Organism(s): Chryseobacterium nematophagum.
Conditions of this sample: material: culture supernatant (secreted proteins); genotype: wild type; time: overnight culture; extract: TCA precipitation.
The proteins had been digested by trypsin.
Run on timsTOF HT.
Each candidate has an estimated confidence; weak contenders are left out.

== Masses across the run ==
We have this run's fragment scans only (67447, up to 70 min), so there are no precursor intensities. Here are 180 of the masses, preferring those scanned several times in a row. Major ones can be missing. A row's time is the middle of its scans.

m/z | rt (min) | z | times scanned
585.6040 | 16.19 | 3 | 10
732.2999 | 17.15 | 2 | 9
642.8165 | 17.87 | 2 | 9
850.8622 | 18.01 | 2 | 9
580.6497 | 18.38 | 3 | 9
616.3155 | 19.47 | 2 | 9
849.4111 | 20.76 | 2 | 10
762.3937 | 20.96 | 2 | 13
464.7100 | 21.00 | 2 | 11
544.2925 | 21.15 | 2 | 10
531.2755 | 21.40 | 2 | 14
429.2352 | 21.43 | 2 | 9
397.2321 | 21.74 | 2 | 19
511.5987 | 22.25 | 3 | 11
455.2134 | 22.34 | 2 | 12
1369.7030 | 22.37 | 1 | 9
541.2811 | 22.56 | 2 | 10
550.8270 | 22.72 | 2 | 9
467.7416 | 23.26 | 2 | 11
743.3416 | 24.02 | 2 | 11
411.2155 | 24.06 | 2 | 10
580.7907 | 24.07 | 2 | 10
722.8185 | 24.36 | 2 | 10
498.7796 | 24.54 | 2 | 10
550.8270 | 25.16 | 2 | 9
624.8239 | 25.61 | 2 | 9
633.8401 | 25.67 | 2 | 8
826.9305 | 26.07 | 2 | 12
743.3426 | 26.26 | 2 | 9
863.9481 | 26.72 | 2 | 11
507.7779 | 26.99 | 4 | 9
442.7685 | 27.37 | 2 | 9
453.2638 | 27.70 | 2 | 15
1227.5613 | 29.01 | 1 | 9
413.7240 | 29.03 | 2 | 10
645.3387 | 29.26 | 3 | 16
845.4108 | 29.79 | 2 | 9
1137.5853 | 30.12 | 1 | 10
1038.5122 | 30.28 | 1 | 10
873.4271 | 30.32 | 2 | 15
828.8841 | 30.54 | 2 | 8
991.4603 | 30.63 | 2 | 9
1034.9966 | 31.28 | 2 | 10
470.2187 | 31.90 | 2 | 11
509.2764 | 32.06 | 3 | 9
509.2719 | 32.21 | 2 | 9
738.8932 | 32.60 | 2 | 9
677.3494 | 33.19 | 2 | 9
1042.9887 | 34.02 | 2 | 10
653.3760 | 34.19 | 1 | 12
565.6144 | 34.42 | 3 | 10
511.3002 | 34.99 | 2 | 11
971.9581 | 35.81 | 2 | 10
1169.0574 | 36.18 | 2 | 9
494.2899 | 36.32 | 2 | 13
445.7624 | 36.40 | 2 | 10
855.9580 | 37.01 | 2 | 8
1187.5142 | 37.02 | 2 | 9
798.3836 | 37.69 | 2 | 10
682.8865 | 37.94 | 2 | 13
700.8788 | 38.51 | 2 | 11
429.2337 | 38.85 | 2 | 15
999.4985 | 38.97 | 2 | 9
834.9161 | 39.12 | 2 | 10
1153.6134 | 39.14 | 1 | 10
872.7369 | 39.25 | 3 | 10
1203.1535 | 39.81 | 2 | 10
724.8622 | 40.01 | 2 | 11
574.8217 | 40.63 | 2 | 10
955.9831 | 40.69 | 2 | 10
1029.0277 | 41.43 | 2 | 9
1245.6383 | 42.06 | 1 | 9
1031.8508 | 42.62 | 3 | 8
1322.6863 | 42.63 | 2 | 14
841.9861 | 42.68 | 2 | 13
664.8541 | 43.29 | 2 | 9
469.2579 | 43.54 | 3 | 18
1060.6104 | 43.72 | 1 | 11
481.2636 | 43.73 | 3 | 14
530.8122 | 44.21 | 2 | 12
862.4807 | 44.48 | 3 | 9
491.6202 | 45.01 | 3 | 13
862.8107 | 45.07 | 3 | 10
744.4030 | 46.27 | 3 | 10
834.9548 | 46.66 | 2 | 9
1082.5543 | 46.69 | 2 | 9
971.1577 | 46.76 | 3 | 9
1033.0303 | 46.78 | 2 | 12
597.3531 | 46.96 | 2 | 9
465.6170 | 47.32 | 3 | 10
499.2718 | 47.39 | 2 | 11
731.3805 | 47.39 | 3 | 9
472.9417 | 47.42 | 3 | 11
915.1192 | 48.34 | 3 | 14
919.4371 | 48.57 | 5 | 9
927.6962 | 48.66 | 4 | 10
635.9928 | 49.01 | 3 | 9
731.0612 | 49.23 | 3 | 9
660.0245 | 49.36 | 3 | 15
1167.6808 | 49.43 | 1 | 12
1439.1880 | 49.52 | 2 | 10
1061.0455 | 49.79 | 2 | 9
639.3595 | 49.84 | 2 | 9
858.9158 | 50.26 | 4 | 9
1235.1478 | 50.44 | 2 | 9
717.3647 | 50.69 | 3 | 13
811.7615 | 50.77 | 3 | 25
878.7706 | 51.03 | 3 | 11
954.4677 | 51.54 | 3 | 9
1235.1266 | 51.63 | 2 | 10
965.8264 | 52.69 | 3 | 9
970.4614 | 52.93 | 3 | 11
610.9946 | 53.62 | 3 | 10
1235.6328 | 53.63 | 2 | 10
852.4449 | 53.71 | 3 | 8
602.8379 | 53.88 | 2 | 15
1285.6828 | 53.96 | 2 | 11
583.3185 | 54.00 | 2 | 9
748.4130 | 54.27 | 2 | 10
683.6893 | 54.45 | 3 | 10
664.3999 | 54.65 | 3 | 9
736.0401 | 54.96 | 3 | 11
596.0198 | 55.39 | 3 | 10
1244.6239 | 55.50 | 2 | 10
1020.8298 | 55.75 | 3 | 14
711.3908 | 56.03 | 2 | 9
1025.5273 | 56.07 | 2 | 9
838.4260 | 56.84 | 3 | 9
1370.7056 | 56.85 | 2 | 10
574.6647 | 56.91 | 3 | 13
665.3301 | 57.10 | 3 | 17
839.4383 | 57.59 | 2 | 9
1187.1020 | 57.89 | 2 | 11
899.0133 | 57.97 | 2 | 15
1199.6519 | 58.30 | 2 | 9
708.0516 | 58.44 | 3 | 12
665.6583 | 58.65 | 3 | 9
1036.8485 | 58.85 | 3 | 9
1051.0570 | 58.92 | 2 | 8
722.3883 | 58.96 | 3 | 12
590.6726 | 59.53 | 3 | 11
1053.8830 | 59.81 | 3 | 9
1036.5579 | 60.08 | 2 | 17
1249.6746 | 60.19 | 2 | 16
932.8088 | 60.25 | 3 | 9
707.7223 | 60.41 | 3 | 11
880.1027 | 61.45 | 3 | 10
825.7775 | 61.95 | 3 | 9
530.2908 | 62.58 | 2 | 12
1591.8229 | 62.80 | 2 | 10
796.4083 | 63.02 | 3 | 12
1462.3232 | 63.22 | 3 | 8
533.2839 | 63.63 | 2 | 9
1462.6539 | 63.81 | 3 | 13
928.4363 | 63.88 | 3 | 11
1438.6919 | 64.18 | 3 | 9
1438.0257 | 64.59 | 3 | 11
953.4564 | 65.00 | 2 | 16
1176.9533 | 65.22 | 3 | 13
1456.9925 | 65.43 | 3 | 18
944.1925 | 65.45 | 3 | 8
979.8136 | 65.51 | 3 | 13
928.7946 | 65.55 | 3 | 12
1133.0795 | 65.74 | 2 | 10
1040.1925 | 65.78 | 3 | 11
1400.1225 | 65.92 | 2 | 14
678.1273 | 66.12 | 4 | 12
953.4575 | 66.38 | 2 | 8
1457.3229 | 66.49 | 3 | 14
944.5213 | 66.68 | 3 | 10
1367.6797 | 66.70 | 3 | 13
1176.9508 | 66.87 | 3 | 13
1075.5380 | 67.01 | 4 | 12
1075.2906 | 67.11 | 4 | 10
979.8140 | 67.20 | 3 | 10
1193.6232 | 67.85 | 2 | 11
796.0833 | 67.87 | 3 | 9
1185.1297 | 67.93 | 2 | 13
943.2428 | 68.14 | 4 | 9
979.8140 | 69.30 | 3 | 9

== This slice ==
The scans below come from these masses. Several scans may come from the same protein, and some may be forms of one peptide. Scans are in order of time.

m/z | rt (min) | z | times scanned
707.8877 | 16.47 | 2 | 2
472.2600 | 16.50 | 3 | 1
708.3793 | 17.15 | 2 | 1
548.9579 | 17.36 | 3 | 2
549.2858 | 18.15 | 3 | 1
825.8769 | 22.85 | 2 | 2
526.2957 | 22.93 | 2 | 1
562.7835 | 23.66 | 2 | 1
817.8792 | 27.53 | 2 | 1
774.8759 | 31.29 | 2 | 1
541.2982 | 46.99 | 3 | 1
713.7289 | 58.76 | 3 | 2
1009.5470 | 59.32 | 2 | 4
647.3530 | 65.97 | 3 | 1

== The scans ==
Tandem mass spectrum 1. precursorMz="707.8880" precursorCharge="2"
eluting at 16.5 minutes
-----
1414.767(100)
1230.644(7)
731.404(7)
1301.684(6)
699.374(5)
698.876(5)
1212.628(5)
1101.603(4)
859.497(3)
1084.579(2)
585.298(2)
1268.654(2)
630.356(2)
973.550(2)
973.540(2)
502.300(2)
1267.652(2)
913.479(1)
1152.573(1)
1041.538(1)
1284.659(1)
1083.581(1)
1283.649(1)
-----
Ion assignments: {"y4": 502.300, "b10++": 585.298, "y5": 630.356, "parent-H2O++": 698.876, "parent-NH3++": 699.374, "y6": 731.404, "y7": 859.497, "b8": 913.479, "y8": 973.540, "b9": 1041.538, "y9-H2O": 1083.581, "y9-NH3": 1084.579, "y9": 1101.603, "b10-NH3": 1152.573, "y10-H2O": 1212.628, "y10": 1230.644, "b11": 1268.654, "y11-H2O": 1283.649, "y11-NH3": 1284.659, "y11": 1301.684, "parent": 1414.767}
Possible peptides: {"LAEQNKTQQQVK": "99%"}
Source protein: Type IV secretion system putative lipoprotein virB7 (bamD, A0A3M7LGD4)

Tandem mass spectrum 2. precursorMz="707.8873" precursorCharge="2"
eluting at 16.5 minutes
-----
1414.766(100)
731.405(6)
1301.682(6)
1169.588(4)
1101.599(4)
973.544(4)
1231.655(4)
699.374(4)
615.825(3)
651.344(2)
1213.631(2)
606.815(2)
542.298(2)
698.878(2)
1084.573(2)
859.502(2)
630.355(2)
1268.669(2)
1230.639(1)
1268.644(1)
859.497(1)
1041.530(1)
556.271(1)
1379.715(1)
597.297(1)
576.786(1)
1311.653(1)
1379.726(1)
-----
The same precursor as scan 1 and at about the same time. Shared peaks include scan 1's b11, y5, y6, y7, y8, y9, y10 and y11.
Ion assignments: {"y9-H2O++": 542.298, "b5": 556.271, "b10-NH3++": 576.786, "y10-H2O++": 606.815, "y10++": 615.825, "y5": 630.355, "y11++": 651.344, "parent-H2O++": 698.878, "parent-NH3++": 699.374, "y6": 731.405, "y7": 859.502, "y8": 973.544, "b9": 1041.530, "y9-NH3": 1084.573, "y9": 1101.599, "b10": 1169.588, "y10": 1230.639, "b11": 1268.669, "y11": 1301.682, "parent": 1414.766}
Possible peptides: {"LAEQNKTQQQVK": "99%"}
Source protein: Type IV secretion system putative lipoprotein virB7 (bamD, A0A3M7LGD4)

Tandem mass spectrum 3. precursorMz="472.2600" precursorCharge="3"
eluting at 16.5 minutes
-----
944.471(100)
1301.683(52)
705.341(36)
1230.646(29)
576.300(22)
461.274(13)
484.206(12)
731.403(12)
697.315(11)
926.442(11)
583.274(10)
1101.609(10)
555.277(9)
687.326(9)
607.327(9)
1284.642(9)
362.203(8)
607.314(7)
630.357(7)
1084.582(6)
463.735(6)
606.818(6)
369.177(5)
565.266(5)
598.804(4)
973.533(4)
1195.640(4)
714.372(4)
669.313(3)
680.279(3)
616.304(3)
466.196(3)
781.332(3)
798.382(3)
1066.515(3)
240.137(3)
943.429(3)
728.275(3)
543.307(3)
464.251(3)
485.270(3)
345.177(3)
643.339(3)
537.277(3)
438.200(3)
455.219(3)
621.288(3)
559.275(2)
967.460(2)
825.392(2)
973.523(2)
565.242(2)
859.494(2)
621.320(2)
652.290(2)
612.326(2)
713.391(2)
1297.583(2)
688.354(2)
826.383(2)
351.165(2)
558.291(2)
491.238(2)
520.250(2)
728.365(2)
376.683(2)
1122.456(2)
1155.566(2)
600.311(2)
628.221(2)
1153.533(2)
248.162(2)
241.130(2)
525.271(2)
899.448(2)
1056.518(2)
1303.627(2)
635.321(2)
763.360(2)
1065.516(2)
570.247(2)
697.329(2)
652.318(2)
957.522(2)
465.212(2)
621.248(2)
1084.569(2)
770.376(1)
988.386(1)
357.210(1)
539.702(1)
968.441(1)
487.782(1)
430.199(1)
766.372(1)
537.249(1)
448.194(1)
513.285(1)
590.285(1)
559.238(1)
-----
The same neutral mass as scan 2, in a different charge state and at about the same time. Recurring here: that scan's y5, y6, y7, y8, y9, y10 and y11.
Ion assignments: {"y3-NH3": 357.210, "y4-NH3": 485.270, "b10-H2O++": 576.300, "y10-H2O++": 606.818, "y10-NH3++": 607.314, "y5": 630.357, "y6-H2O": 713.391, "y6-NH3": 714.372, "y6": 731.403, "y7": 859.494, "y8": 973.533, "y9-NH3": 1084.569, "y9": 1101.609, "y10": 1230.646, "y11-NH3": 1284.642, "y11": 1301.683}
Possible peptides: {"LAEQNKTQQQVK": "99%"}
Source protein: Type IV secretion system putative lipoprotein virB7 (bamD, A0A3M7LGD4)

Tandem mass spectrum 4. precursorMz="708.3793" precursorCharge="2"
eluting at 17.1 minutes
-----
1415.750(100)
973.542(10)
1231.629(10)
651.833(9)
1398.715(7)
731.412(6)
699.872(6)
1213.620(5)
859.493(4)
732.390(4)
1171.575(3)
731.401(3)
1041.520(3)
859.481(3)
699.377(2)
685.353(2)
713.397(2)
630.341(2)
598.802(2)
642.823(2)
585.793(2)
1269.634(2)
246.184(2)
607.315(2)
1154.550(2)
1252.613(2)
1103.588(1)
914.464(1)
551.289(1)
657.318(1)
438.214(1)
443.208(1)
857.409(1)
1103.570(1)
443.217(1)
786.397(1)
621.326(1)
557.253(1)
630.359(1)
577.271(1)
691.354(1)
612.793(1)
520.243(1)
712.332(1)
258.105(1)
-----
Compared with scan 1, this peptide measures about 0.98 Da heavier. Recurring here: that scan's y5, y6, y7 and y8. Moved by the same mass, divided by the ion's charge: that scan's b8 to 914.464, b10++ to 585.793, b11 to 1269.634, y10 to 1231.629.
Ion assignments: {"y2": 246.184, "b4": 443.217, "b5": 557.253, "b10-NH3++": 577.271, "b10++": 585.793, "y10-H2O++": 607.315, "y5": 630.359, "y11-H2O++": 642.823, "y11++": 651.833, "b6": 685.353, "parent-H2O++": 699.377, "parent-NH3++": 699.872, "y6-H2O": 713.397, "y6": 731.401, "b7": 786.397, "y7": 859.493, "b8": 914.464, "y8": 973.542, "y10-H2O": 1213.620, "y10": 1231.629, "b11-NH3": 1252.613, "b11": 1269.634, "parent": 1415.750}
Possible peptides: {"LAEQ(+0.98)NKTQQQVK": "98%"}
Source protein: Type IV secretion system putative lipoprotein virB7 (bamD, A0A3M7LGD4)

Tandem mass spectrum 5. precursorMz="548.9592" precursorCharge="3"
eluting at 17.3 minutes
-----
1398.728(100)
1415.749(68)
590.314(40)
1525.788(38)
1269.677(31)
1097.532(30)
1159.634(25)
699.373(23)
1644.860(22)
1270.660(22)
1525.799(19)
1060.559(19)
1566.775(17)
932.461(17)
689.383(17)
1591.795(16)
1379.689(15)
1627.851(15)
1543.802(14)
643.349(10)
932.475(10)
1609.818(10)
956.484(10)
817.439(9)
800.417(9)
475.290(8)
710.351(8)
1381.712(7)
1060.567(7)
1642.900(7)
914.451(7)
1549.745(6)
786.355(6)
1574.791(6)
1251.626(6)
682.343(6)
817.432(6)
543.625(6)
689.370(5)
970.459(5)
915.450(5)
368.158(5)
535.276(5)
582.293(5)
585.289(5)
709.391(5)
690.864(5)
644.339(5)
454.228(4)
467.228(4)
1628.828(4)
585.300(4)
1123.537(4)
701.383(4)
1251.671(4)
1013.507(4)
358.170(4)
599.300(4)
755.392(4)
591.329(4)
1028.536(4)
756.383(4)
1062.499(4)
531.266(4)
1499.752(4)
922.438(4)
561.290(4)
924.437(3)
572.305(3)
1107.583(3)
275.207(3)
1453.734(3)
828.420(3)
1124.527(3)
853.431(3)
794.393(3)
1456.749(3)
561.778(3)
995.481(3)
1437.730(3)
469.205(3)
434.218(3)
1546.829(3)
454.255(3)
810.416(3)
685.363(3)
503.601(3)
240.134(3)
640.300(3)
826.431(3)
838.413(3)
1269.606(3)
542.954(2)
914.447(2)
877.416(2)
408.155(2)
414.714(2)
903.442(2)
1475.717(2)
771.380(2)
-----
Ion assignments: {"y2": 275.207, "b3": 358.170, "b7++": 414.714, "b4-NH3": 469.205, "y4": 475.290, "parent-H2O+++": 542.954, "y5-H2O": 572.305, "b5": 585.300, "y5": 590.314, "y11++": 644.339, "y6": 689.383, "y12-H2O++": 699.373, "y7-NH3": 800.417, "b7-H2O": 810.416, "y7": 817.439, "b7": 828.420, "y8-H2O": 914.451, "y8-NH3": 915.450, "y8": 932.475, "b8": 956.484, "y9": 1060.567, "y10": 1159.634, "y11-H2O": 1269.677, "y11-NH3": 1270.660, "y12-NH3": 1398.728, "y12": 1415.749, "y13-H2O": 1525.799, "y13": 1543.802, "parent": 1644.860}
Possible peptides: {"TQQQVKDQVDAEKK": "99%"}
Source protein: Type IV secretion system putative lipoprotein virB7 (bamD, A0A3M7LGD4)

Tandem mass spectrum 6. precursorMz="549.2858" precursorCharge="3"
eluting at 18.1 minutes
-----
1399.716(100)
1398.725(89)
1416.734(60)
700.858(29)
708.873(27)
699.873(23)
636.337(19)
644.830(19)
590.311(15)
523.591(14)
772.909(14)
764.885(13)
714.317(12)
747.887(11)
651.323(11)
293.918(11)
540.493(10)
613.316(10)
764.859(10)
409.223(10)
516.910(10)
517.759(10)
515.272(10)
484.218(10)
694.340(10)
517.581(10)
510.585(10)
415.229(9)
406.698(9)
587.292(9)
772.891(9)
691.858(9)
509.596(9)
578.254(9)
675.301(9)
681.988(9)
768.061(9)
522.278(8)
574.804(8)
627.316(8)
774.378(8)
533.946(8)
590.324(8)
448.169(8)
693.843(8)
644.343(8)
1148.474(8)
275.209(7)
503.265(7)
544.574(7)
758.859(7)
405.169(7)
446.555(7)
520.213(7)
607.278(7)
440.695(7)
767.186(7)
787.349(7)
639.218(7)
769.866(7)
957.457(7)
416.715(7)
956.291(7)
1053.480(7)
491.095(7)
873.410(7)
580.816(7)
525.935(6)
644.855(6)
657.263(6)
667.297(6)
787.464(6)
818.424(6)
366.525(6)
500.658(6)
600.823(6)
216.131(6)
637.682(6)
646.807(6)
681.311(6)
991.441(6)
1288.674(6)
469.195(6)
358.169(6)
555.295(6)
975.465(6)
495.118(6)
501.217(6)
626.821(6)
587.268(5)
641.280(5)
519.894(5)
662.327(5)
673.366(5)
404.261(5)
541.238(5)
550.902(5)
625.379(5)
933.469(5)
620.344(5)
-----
Against scan 5, this peptide measures about 0.98 Da heavier. Recurring here: scan 5's b3, y2 and y5. Moved by the same mass, divided by the ion's charge: scan 5's b8 to 957.457, y7 to 818.424, y8 to 933.469, y11++ to 644.830, y12 to 1416.734.
Ion assignments: {"y2": 275.209, "b3": 358.169, "b4-NH3": 469.195, "y9-H2O++": 522.278, "y10++": 580.816, "y5": 590.311, "y11-NH3++": 636.337, "y11++": 644.830, "y12-H2O++": 699.873, "y12++": 708.873, "y13++": 772.891, "y7": 818.424, "y8": 933.469, "b8": 957.457, "y11": 1288.674, "y12-H2O": 1398.725, "y12-NH3": 1399.716, "y12": 1416.734}
Possible peptides: {"TQQQVKDQ(+0.98)VDAEKK": "75%", "TQQQ(+0.98)VKDQVDAEKK": "15%"}
Too few site-determining ions to place the modification firmly.
Source protein: Type IV secretion system putative lipoprotein virB7 (bamD, A0A3M7LGD4)

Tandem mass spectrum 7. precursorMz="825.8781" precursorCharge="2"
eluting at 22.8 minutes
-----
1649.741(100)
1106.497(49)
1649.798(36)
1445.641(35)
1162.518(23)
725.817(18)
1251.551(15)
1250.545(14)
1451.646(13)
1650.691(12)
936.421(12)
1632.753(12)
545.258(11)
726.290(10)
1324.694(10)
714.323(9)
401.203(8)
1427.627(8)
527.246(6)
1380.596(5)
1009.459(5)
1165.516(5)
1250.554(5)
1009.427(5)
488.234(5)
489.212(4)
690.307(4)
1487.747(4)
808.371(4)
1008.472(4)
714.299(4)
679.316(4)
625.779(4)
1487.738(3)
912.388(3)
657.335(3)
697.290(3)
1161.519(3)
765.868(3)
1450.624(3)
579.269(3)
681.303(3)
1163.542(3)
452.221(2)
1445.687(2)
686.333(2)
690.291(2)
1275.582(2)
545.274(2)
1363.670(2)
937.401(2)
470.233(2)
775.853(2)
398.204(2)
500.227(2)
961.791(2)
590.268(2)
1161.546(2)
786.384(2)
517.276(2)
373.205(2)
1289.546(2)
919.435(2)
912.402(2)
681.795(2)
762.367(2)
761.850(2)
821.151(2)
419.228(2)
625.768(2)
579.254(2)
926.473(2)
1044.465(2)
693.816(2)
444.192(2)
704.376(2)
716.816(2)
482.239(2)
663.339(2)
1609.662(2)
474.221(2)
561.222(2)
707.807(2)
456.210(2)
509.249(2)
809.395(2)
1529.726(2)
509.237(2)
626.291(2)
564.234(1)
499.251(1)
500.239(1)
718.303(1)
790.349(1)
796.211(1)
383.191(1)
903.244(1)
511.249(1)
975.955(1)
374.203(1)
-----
Ion assignments: {"a4": 373.205, "b4-H2O": 383.191, "b4": 401.203, "y4": 419.228, "b5-H2O": 470.233, "b5": 488.234, "b6-H2O": 527.246, "b6": 545.258, "y5": 579.254, "y12++": 625.779, "y13-H2O++": 681.303, "y13-NH3++": 681.795, "y13++": 690.307, "y14-CH4SO++": 693.816, "y14-H2O++": 716.816, "y14++": 725.817, "y6": 726.290, "b9-H2O": 808.371, "y8": 912.388, "y9": 1009.459, "y10": 1106.497, "y12": 1250.554, "b13": 1289.546, "y14": 1450.624}
Possible peptides: {"TVAESGPPSVM(+15.99)C(+57.02)GSQK": "99%"}
Source protein: Uncharacterized protein (D1632_01870, A0A3M7LDF6)

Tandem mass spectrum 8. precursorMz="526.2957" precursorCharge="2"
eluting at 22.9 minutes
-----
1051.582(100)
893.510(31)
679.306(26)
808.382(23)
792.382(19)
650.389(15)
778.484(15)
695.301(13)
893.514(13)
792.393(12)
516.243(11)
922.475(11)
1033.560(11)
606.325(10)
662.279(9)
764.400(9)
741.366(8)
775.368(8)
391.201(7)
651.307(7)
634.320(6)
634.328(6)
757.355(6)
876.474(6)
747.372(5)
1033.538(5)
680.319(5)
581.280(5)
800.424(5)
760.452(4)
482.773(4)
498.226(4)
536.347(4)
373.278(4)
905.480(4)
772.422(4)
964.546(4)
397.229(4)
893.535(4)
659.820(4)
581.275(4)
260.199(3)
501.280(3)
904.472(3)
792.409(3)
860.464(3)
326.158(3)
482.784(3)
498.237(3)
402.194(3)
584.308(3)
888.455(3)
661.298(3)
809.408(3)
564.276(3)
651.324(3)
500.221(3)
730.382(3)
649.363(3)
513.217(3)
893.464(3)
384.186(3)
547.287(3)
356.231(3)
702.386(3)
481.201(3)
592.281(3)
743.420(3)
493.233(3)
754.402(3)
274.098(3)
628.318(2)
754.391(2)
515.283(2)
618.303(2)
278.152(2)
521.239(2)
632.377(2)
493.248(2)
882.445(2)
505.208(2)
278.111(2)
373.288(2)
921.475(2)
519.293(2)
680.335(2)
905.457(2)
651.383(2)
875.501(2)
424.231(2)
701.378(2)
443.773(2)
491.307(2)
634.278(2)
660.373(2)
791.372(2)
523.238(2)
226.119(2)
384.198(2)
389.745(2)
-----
Ion assignments: {"y2": 260.199, "b3": 274.098, "y3": 373.278, "b4-H2O": 384.186, "y6++": 389.745, "int NYI": 391.201, "b4": 402.194, "y8++": 482.773, "b5-H2O": 498.226, "b5": 516.243, "int KNYI": 519.293, "int DKNY": 521.239, "y4": 536.347, "y5": 650.389, "a6": 651.307, "b6-H2O": 661.298, "b6-NH3": 662.279, "b6": 679.306, "a7": 764.400, "b7-NH3": 775.368, "y6": 778.484, "b7": 792.393, "y7-H2O": 875.501, "y7-NH3": 876.474, "b8-NH3": 888.455, "y7": 893.510, "b8": 905.480, "y8": 964.546, "parent": 1051.582}
Possible peptides: {"SADKNYILK": "99%"}
Source protein: Type IV secretion system putative lipoprotein virB7 (bamD, A0A3M7LGD4)

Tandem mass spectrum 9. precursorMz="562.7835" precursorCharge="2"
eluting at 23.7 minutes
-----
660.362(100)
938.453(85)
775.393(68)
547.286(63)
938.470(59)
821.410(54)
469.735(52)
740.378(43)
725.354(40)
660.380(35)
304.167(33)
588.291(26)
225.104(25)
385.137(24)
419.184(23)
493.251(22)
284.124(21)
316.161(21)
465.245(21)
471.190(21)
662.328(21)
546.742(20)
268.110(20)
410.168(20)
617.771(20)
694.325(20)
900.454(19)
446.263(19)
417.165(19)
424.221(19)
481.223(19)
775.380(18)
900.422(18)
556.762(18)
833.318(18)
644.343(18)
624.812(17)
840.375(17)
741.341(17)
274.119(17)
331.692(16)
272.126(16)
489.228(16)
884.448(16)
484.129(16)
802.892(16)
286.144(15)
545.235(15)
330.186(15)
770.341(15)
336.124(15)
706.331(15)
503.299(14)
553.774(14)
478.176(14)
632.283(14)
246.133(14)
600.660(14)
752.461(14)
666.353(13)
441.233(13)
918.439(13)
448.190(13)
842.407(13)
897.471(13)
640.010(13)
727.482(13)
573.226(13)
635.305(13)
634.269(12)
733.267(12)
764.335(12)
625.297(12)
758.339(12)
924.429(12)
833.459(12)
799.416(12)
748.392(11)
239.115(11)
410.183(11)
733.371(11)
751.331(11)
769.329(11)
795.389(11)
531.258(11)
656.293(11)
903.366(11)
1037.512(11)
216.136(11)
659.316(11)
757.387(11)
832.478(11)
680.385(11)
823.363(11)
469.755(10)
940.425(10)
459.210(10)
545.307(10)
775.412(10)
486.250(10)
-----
Ion assignments: {"y2": 304.167, "y3": 419.184, "y7++": 469.735, "y4": 547.286, "parent-H2O++": 553.774, "y5": 660.362, "y6-H2O": 757.387, "y6": 775.393, "b7": 821.410, "y7": 938.453, "y8": 1037.512}
Possible peptides: {"SVYDLKDER": "99%"}
Source protein: Type IV secretion system putative lipoprotein virB7 (bamD, A0A3M7LGD4)

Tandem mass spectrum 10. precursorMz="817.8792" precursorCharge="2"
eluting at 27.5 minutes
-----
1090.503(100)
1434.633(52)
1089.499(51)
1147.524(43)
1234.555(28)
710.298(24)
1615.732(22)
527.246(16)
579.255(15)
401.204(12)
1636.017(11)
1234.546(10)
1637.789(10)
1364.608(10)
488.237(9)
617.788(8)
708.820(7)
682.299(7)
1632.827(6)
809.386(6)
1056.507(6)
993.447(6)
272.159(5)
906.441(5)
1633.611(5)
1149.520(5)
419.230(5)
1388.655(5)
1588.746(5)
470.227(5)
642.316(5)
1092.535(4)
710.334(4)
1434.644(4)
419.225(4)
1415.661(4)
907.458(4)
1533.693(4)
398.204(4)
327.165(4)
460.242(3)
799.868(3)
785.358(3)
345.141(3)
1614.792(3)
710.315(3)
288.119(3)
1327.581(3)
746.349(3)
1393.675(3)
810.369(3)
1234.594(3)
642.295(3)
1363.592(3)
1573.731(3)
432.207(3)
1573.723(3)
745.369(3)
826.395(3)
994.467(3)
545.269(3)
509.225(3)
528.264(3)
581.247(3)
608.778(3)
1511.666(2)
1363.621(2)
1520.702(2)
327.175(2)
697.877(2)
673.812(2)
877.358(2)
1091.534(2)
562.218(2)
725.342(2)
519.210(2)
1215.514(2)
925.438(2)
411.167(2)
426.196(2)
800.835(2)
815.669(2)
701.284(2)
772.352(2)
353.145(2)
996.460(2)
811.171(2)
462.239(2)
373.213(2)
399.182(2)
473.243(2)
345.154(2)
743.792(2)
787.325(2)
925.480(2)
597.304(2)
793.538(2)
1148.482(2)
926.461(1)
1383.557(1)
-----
Relative to scan 7, the neutral mass is about 16.00 Da lighter. The peaks in common include that scan's b4, b5, y4 and y5. Moved by the same mass, divided by the ion's charge: that scan's y6 to 710.298, y9 to 993.447, y10 to 1090.503, y12 to 1234.555, y12++ to 617.788.
Ion assignments: {"b3": 272.159, "int AES": 288.119, "int AESG": 345.141, "b4": 401.204, "y4": 419.225, "a5": 460.242, "b5-H2O": 470.227, "b5": 488.237, "b6-H2O": 527.246, "y5": 579.255, "y12-H2O++": 608.778, "y12++": 617.788, "b7": 642.316, "y13++": 682.299, "y14-H2O++": 708.820, "y6": 710.298, "b9": 826.395, "b10-H2O": 907.458, "y9": 993.447, "b11": 1056.507, "y10": 1090.503, "y11": 1147.524, "y12": 1234.555, "y13": 1363.592, "y14": 1434.633, "y15": 1533.693}
Possible peptides: {"TVAESGPPSVMC(+57.02)GSQK": "99%"}
Source protein: Uncharacterized protein (D1632_01870, A0A3M7LDF6)

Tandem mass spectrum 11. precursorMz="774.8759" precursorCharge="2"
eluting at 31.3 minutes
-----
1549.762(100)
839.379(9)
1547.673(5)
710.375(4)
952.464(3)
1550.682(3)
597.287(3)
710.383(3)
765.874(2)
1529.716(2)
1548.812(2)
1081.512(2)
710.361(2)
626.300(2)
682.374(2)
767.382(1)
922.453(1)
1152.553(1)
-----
Ion assignments: {"b5": 597.287, "a6": 682.374, "y12-H2O++": 710.361, "b6": 710.375, "parent-H2O++": 765.874, "y7": 839.379, "b8": 922.453, "y8": 952.464, "y9": 1081.512, "b10": 1152.553}
Possible peptides: {"(-17.03)-QVEKELPDTEYSK": "90%"}
Source protein: Type IV secretion system putative lipoprotein virB7 (bamD, A0A3M7LGD4)

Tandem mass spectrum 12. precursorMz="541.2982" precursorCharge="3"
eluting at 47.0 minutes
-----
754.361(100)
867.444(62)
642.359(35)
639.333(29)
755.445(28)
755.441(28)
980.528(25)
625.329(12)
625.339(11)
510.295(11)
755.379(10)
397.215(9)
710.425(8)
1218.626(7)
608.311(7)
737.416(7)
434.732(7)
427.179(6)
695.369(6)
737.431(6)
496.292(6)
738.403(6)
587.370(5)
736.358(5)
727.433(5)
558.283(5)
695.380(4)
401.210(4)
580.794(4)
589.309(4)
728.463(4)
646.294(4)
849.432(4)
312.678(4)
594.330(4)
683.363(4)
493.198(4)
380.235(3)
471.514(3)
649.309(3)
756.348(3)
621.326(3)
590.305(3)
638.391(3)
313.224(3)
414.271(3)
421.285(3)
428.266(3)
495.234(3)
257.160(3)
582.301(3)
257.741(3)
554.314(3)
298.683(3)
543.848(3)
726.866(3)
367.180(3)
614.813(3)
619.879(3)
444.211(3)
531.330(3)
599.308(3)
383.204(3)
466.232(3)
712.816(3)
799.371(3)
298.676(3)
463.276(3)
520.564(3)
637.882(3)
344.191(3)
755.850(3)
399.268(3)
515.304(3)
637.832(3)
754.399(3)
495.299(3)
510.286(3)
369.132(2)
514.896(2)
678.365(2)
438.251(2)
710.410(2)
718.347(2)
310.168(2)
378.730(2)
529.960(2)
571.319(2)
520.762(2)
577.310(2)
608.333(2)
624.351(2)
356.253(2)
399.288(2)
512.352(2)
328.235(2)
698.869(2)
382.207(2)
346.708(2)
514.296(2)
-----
Ion assignments: {"b6-H2O++": 312.678, "y3": 397.215, "b5-H2O": 496.292, "y4": 510.295, "b5": 514.296, "y10-H2O++": 589.309, "y5-H2O": 621.326, "b6-H2O": 624.351, "b6-NH3": 625.329, "y5": 639.333, "b6": 642.359, "y6-H2O": 736.358, "b7-H2O": 737.431, "b13++": 738.403, "y6": 754.361, "b7": 755.441, "y7-H2O": 849.432, "y7": 867.444, "y8": 980.528}
Possible peptides: {"AKNISQLIDELSYK": "95%"}
Source protein: Type IV secretion system putative lipoprotein virB7 (bamD, A0A3M7LGD4)

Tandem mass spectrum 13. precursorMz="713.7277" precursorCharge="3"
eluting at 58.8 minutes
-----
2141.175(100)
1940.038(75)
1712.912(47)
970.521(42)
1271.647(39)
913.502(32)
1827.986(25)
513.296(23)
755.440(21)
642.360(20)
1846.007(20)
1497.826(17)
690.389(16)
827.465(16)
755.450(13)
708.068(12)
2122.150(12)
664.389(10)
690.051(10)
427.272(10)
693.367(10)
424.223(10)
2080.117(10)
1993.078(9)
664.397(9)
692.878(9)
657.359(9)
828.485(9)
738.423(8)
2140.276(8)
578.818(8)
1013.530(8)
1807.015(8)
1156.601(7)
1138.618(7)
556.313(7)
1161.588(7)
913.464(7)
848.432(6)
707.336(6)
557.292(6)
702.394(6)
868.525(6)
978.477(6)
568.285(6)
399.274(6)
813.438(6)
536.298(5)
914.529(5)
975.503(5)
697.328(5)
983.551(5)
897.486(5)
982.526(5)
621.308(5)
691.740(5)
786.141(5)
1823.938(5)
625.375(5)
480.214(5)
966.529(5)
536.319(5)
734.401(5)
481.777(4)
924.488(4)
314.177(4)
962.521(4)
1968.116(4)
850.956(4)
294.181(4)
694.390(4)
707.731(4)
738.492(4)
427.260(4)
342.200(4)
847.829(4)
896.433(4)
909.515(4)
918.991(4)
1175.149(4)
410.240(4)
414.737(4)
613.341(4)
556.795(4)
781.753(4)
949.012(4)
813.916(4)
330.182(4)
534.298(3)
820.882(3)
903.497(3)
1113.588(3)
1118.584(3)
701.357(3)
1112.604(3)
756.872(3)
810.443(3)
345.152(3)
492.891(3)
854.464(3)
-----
Relative to scan 12, the neutral mass is about 517.29 Da heavier. Shared peaks include that scan's b6 and b7. Shifted by that mass: that scan's y6 to 1271.647 (y10 here), y8 to 1497.826 (y12 here).
Ion assignments: {"y2": 294.181, "b3": 314.177, "int LID": 342.200, "a4": 399.274, "b4-NH3": 410.240, "b4": 427.272, "y4": 536.298, "b10++": 556.795, "y9++": 578.818, "b11++": 613.341, "b6": 642.360, "y5": 664.397, "y17+++": 690.051, "y17+++ M+1": 690.389, "y11++": 692.878, "parent-H2O+++": 707.731, "b7-NH3": 738.423, "b7": 755.440, "y6-NH3": 810.443, "y13++": 813.438, "y6": 827.465, "y14-NH3++": 848.432, "b8": 868.525, "y7-NH3": 897.486, "y15++": 913.502, "b9-NH3": 966.529, "y16++": 970.521, "b9": 983.551, "b10": 1112.604, "y9-H2O": 1138.618, "y10": 1271.647, "y12": 1497.826, "y14": 1712.912, "b16-H2O": 1827.986, "b16": 1846.007, "y16": 1940.038, "b17": 1993.078}
Possible peptides: {"AKNISQLIDELSYKLEFK": "99%"}
Source protein: Type IV secretion system putative lipoprotein virB7 (bamD, A0A3M7LGD4)

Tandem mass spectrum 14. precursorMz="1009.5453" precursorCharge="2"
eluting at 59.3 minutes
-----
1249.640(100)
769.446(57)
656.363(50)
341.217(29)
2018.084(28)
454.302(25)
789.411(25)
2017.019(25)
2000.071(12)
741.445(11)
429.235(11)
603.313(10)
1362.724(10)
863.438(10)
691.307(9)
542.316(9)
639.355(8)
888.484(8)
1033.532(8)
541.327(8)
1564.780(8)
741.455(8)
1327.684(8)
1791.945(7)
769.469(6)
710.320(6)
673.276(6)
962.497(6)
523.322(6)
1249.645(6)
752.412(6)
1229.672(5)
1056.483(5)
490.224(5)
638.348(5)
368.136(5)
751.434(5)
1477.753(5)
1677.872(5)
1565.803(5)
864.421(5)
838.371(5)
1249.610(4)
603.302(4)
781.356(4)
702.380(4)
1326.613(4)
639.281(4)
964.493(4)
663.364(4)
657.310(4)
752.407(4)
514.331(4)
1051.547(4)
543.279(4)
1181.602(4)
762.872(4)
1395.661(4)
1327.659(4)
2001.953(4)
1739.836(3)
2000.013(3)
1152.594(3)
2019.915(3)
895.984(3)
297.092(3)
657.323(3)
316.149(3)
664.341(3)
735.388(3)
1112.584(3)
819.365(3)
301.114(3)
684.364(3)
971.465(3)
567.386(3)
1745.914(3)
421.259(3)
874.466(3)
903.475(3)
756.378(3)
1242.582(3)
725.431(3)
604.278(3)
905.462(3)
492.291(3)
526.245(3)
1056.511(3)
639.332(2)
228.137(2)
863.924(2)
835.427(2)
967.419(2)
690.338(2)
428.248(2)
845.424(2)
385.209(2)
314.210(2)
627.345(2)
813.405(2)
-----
Ion assignments: {"b2": 228.137, "int LIS": 314.210, "int ISD": 316.149, "b3": 341.217, "int LISD": 429.235, "b4": 454.302, "y5": 490.224, "b5-H2O": 523.322, "b5": 541.327, "y6": 603.313, "b6-H2O": 638.348, "b6-NH3": 639.332, "b6": 656.363, "y7-H2O": 684.364, "y7": 702.380, "a7": 741.455, "b7-H2O": 751.434, "b7-NH3": 752.412, "b7": 769.446, "y8": 789.411, "y9": 888.484, "y17++": 895.984, "y10-H2O": 1033.532, "y10": 1051.547, "b10-H2O": 1112.584, "y11": 1152.594, "b11": 1229.672, "y12": 1249.640, "y13": 1362.724, "y14": 1477.753, "y15": 1564.780, "y16": 1677.872, "parent": 2018.084}
Possible peptides: {"NILISDIPTYVSVLNDGGK": "99%"}
Source protein: Ribosomal protein L11 methyltransferase (prmA, A0A3M7TII9)
Looks chimeric with: NDAYQVFFAVEANGAFVR, 2+, precursor 1009.49. Ions: b3 301.114, y3 421.259, y4 492.291, b6 691.307, b7 838.371, y8 863.438, b9 1056.483, y12 1327.684

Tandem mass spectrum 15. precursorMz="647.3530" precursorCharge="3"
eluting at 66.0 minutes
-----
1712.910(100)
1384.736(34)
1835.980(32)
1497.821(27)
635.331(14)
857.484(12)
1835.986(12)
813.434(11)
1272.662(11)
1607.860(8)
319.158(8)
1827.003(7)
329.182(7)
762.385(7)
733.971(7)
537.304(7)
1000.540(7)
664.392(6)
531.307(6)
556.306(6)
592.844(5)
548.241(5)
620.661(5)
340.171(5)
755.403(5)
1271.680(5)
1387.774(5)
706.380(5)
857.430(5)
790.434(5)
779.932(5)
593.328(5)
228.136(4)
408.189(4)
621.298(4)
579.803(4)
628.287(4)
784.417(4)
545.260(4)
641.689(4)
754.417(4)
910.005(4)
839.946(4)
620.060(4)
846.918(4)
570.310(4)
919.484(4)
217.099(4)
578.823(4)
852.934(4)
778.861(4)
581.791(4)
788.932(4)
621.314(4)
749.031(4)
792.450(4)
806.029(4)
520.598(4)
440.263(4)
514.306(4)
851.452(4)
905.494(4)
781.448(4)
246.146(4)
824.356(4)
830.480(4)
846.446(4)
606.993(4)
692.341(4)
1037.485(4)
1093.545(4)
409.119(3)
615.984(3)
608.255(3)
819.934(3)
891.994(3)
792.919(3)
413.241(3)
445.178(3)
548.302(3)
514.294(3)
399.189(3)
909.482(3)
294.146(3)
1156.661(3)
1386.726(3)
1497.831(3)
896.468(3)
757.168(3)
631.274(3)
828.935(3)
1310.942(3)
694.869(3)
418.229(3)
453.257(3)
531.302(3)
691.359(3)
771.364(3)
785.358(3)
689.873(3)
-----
Compared with scan 13, this peptide measures about 199.12 Da lighter. Recurring here: that scan's y5, y9++, y12, y13++ and y14. Moved by the same mass: scan 13's b7 to 556.306 (b5 here), b9 to 784.417 (b7 here).
Ion assignments: {"b2": 228.136, "int ISQ": 329.182, "y8++": 514.294, "b5": 556.306, "y9-NH3++": 570.310, "y9++": 578.823, "y5": 664.392, "b7": 784.417, "y13++": 813.434, "y11": 1384.736, "b12-H2O": 1386.726, "y12": 1497.821, "y13-H2O": 1607.860, "y14": 1712.910}
Possible peptides: {"NISQLIDELSYKLEFK": "90%"}
Source protein: Type IV secretion system putative lipoprotein virB7 (bamD, A0A3M7LGD4)

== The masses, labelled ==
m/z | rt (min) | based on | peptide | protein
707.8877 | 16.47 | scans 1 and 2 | LAEQNKTQQQVK | bamD
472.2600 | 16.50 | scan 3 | LAEQNKTQQQVK | bamD
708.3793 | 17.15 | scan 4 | LAEQ(+0.98)NKTQQQVK | bamD
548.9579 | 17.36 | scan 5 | TQQQVKDQVDAEKK | bamD
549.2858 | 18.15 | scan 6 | TQQQVKDQ(+0.98)VDAEKK (site uncertain) | bamD
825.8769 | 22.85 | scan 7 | TVAESGPPSVM(+15.99)C(+57.02)GSQK | Uncharacterized protein (A0A3M7LDF6)
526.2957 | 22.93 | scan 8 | SADKNYILK | bamD
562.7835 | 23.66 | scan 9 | SVYDLKDER | bamD
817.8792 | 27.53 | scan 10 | TVAESGPPSVMC(+57.02)GSQK | Uncharacterized protein (A0A3M7LDF6)
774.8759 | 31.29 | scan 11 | (-17.03)-QVEKELPDTEYSK | bamD
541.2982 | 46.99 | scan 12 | AKNISQLIDELSYK | bamD
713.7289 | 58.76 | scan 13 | AKNISQLIDELSYKLEFK | bamD
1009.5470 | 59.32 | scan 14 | NILISDIPTYVSVLNDGGK | prmA
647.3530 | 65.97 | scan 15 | NISQLIDELSYKLEFK | bamD

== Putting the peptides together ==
- Scans 1, 2, 3, 4, 5, 6, 8, 9, 11, 12, 13 and 15: 8 peptides of Type IV secretion system putative lipoprotein virB7 (bamD, A0A3M7LGD4). These scans cover residues 27-35, 148-165, 217-225, 235-247 and 288-307 of its 331 residues.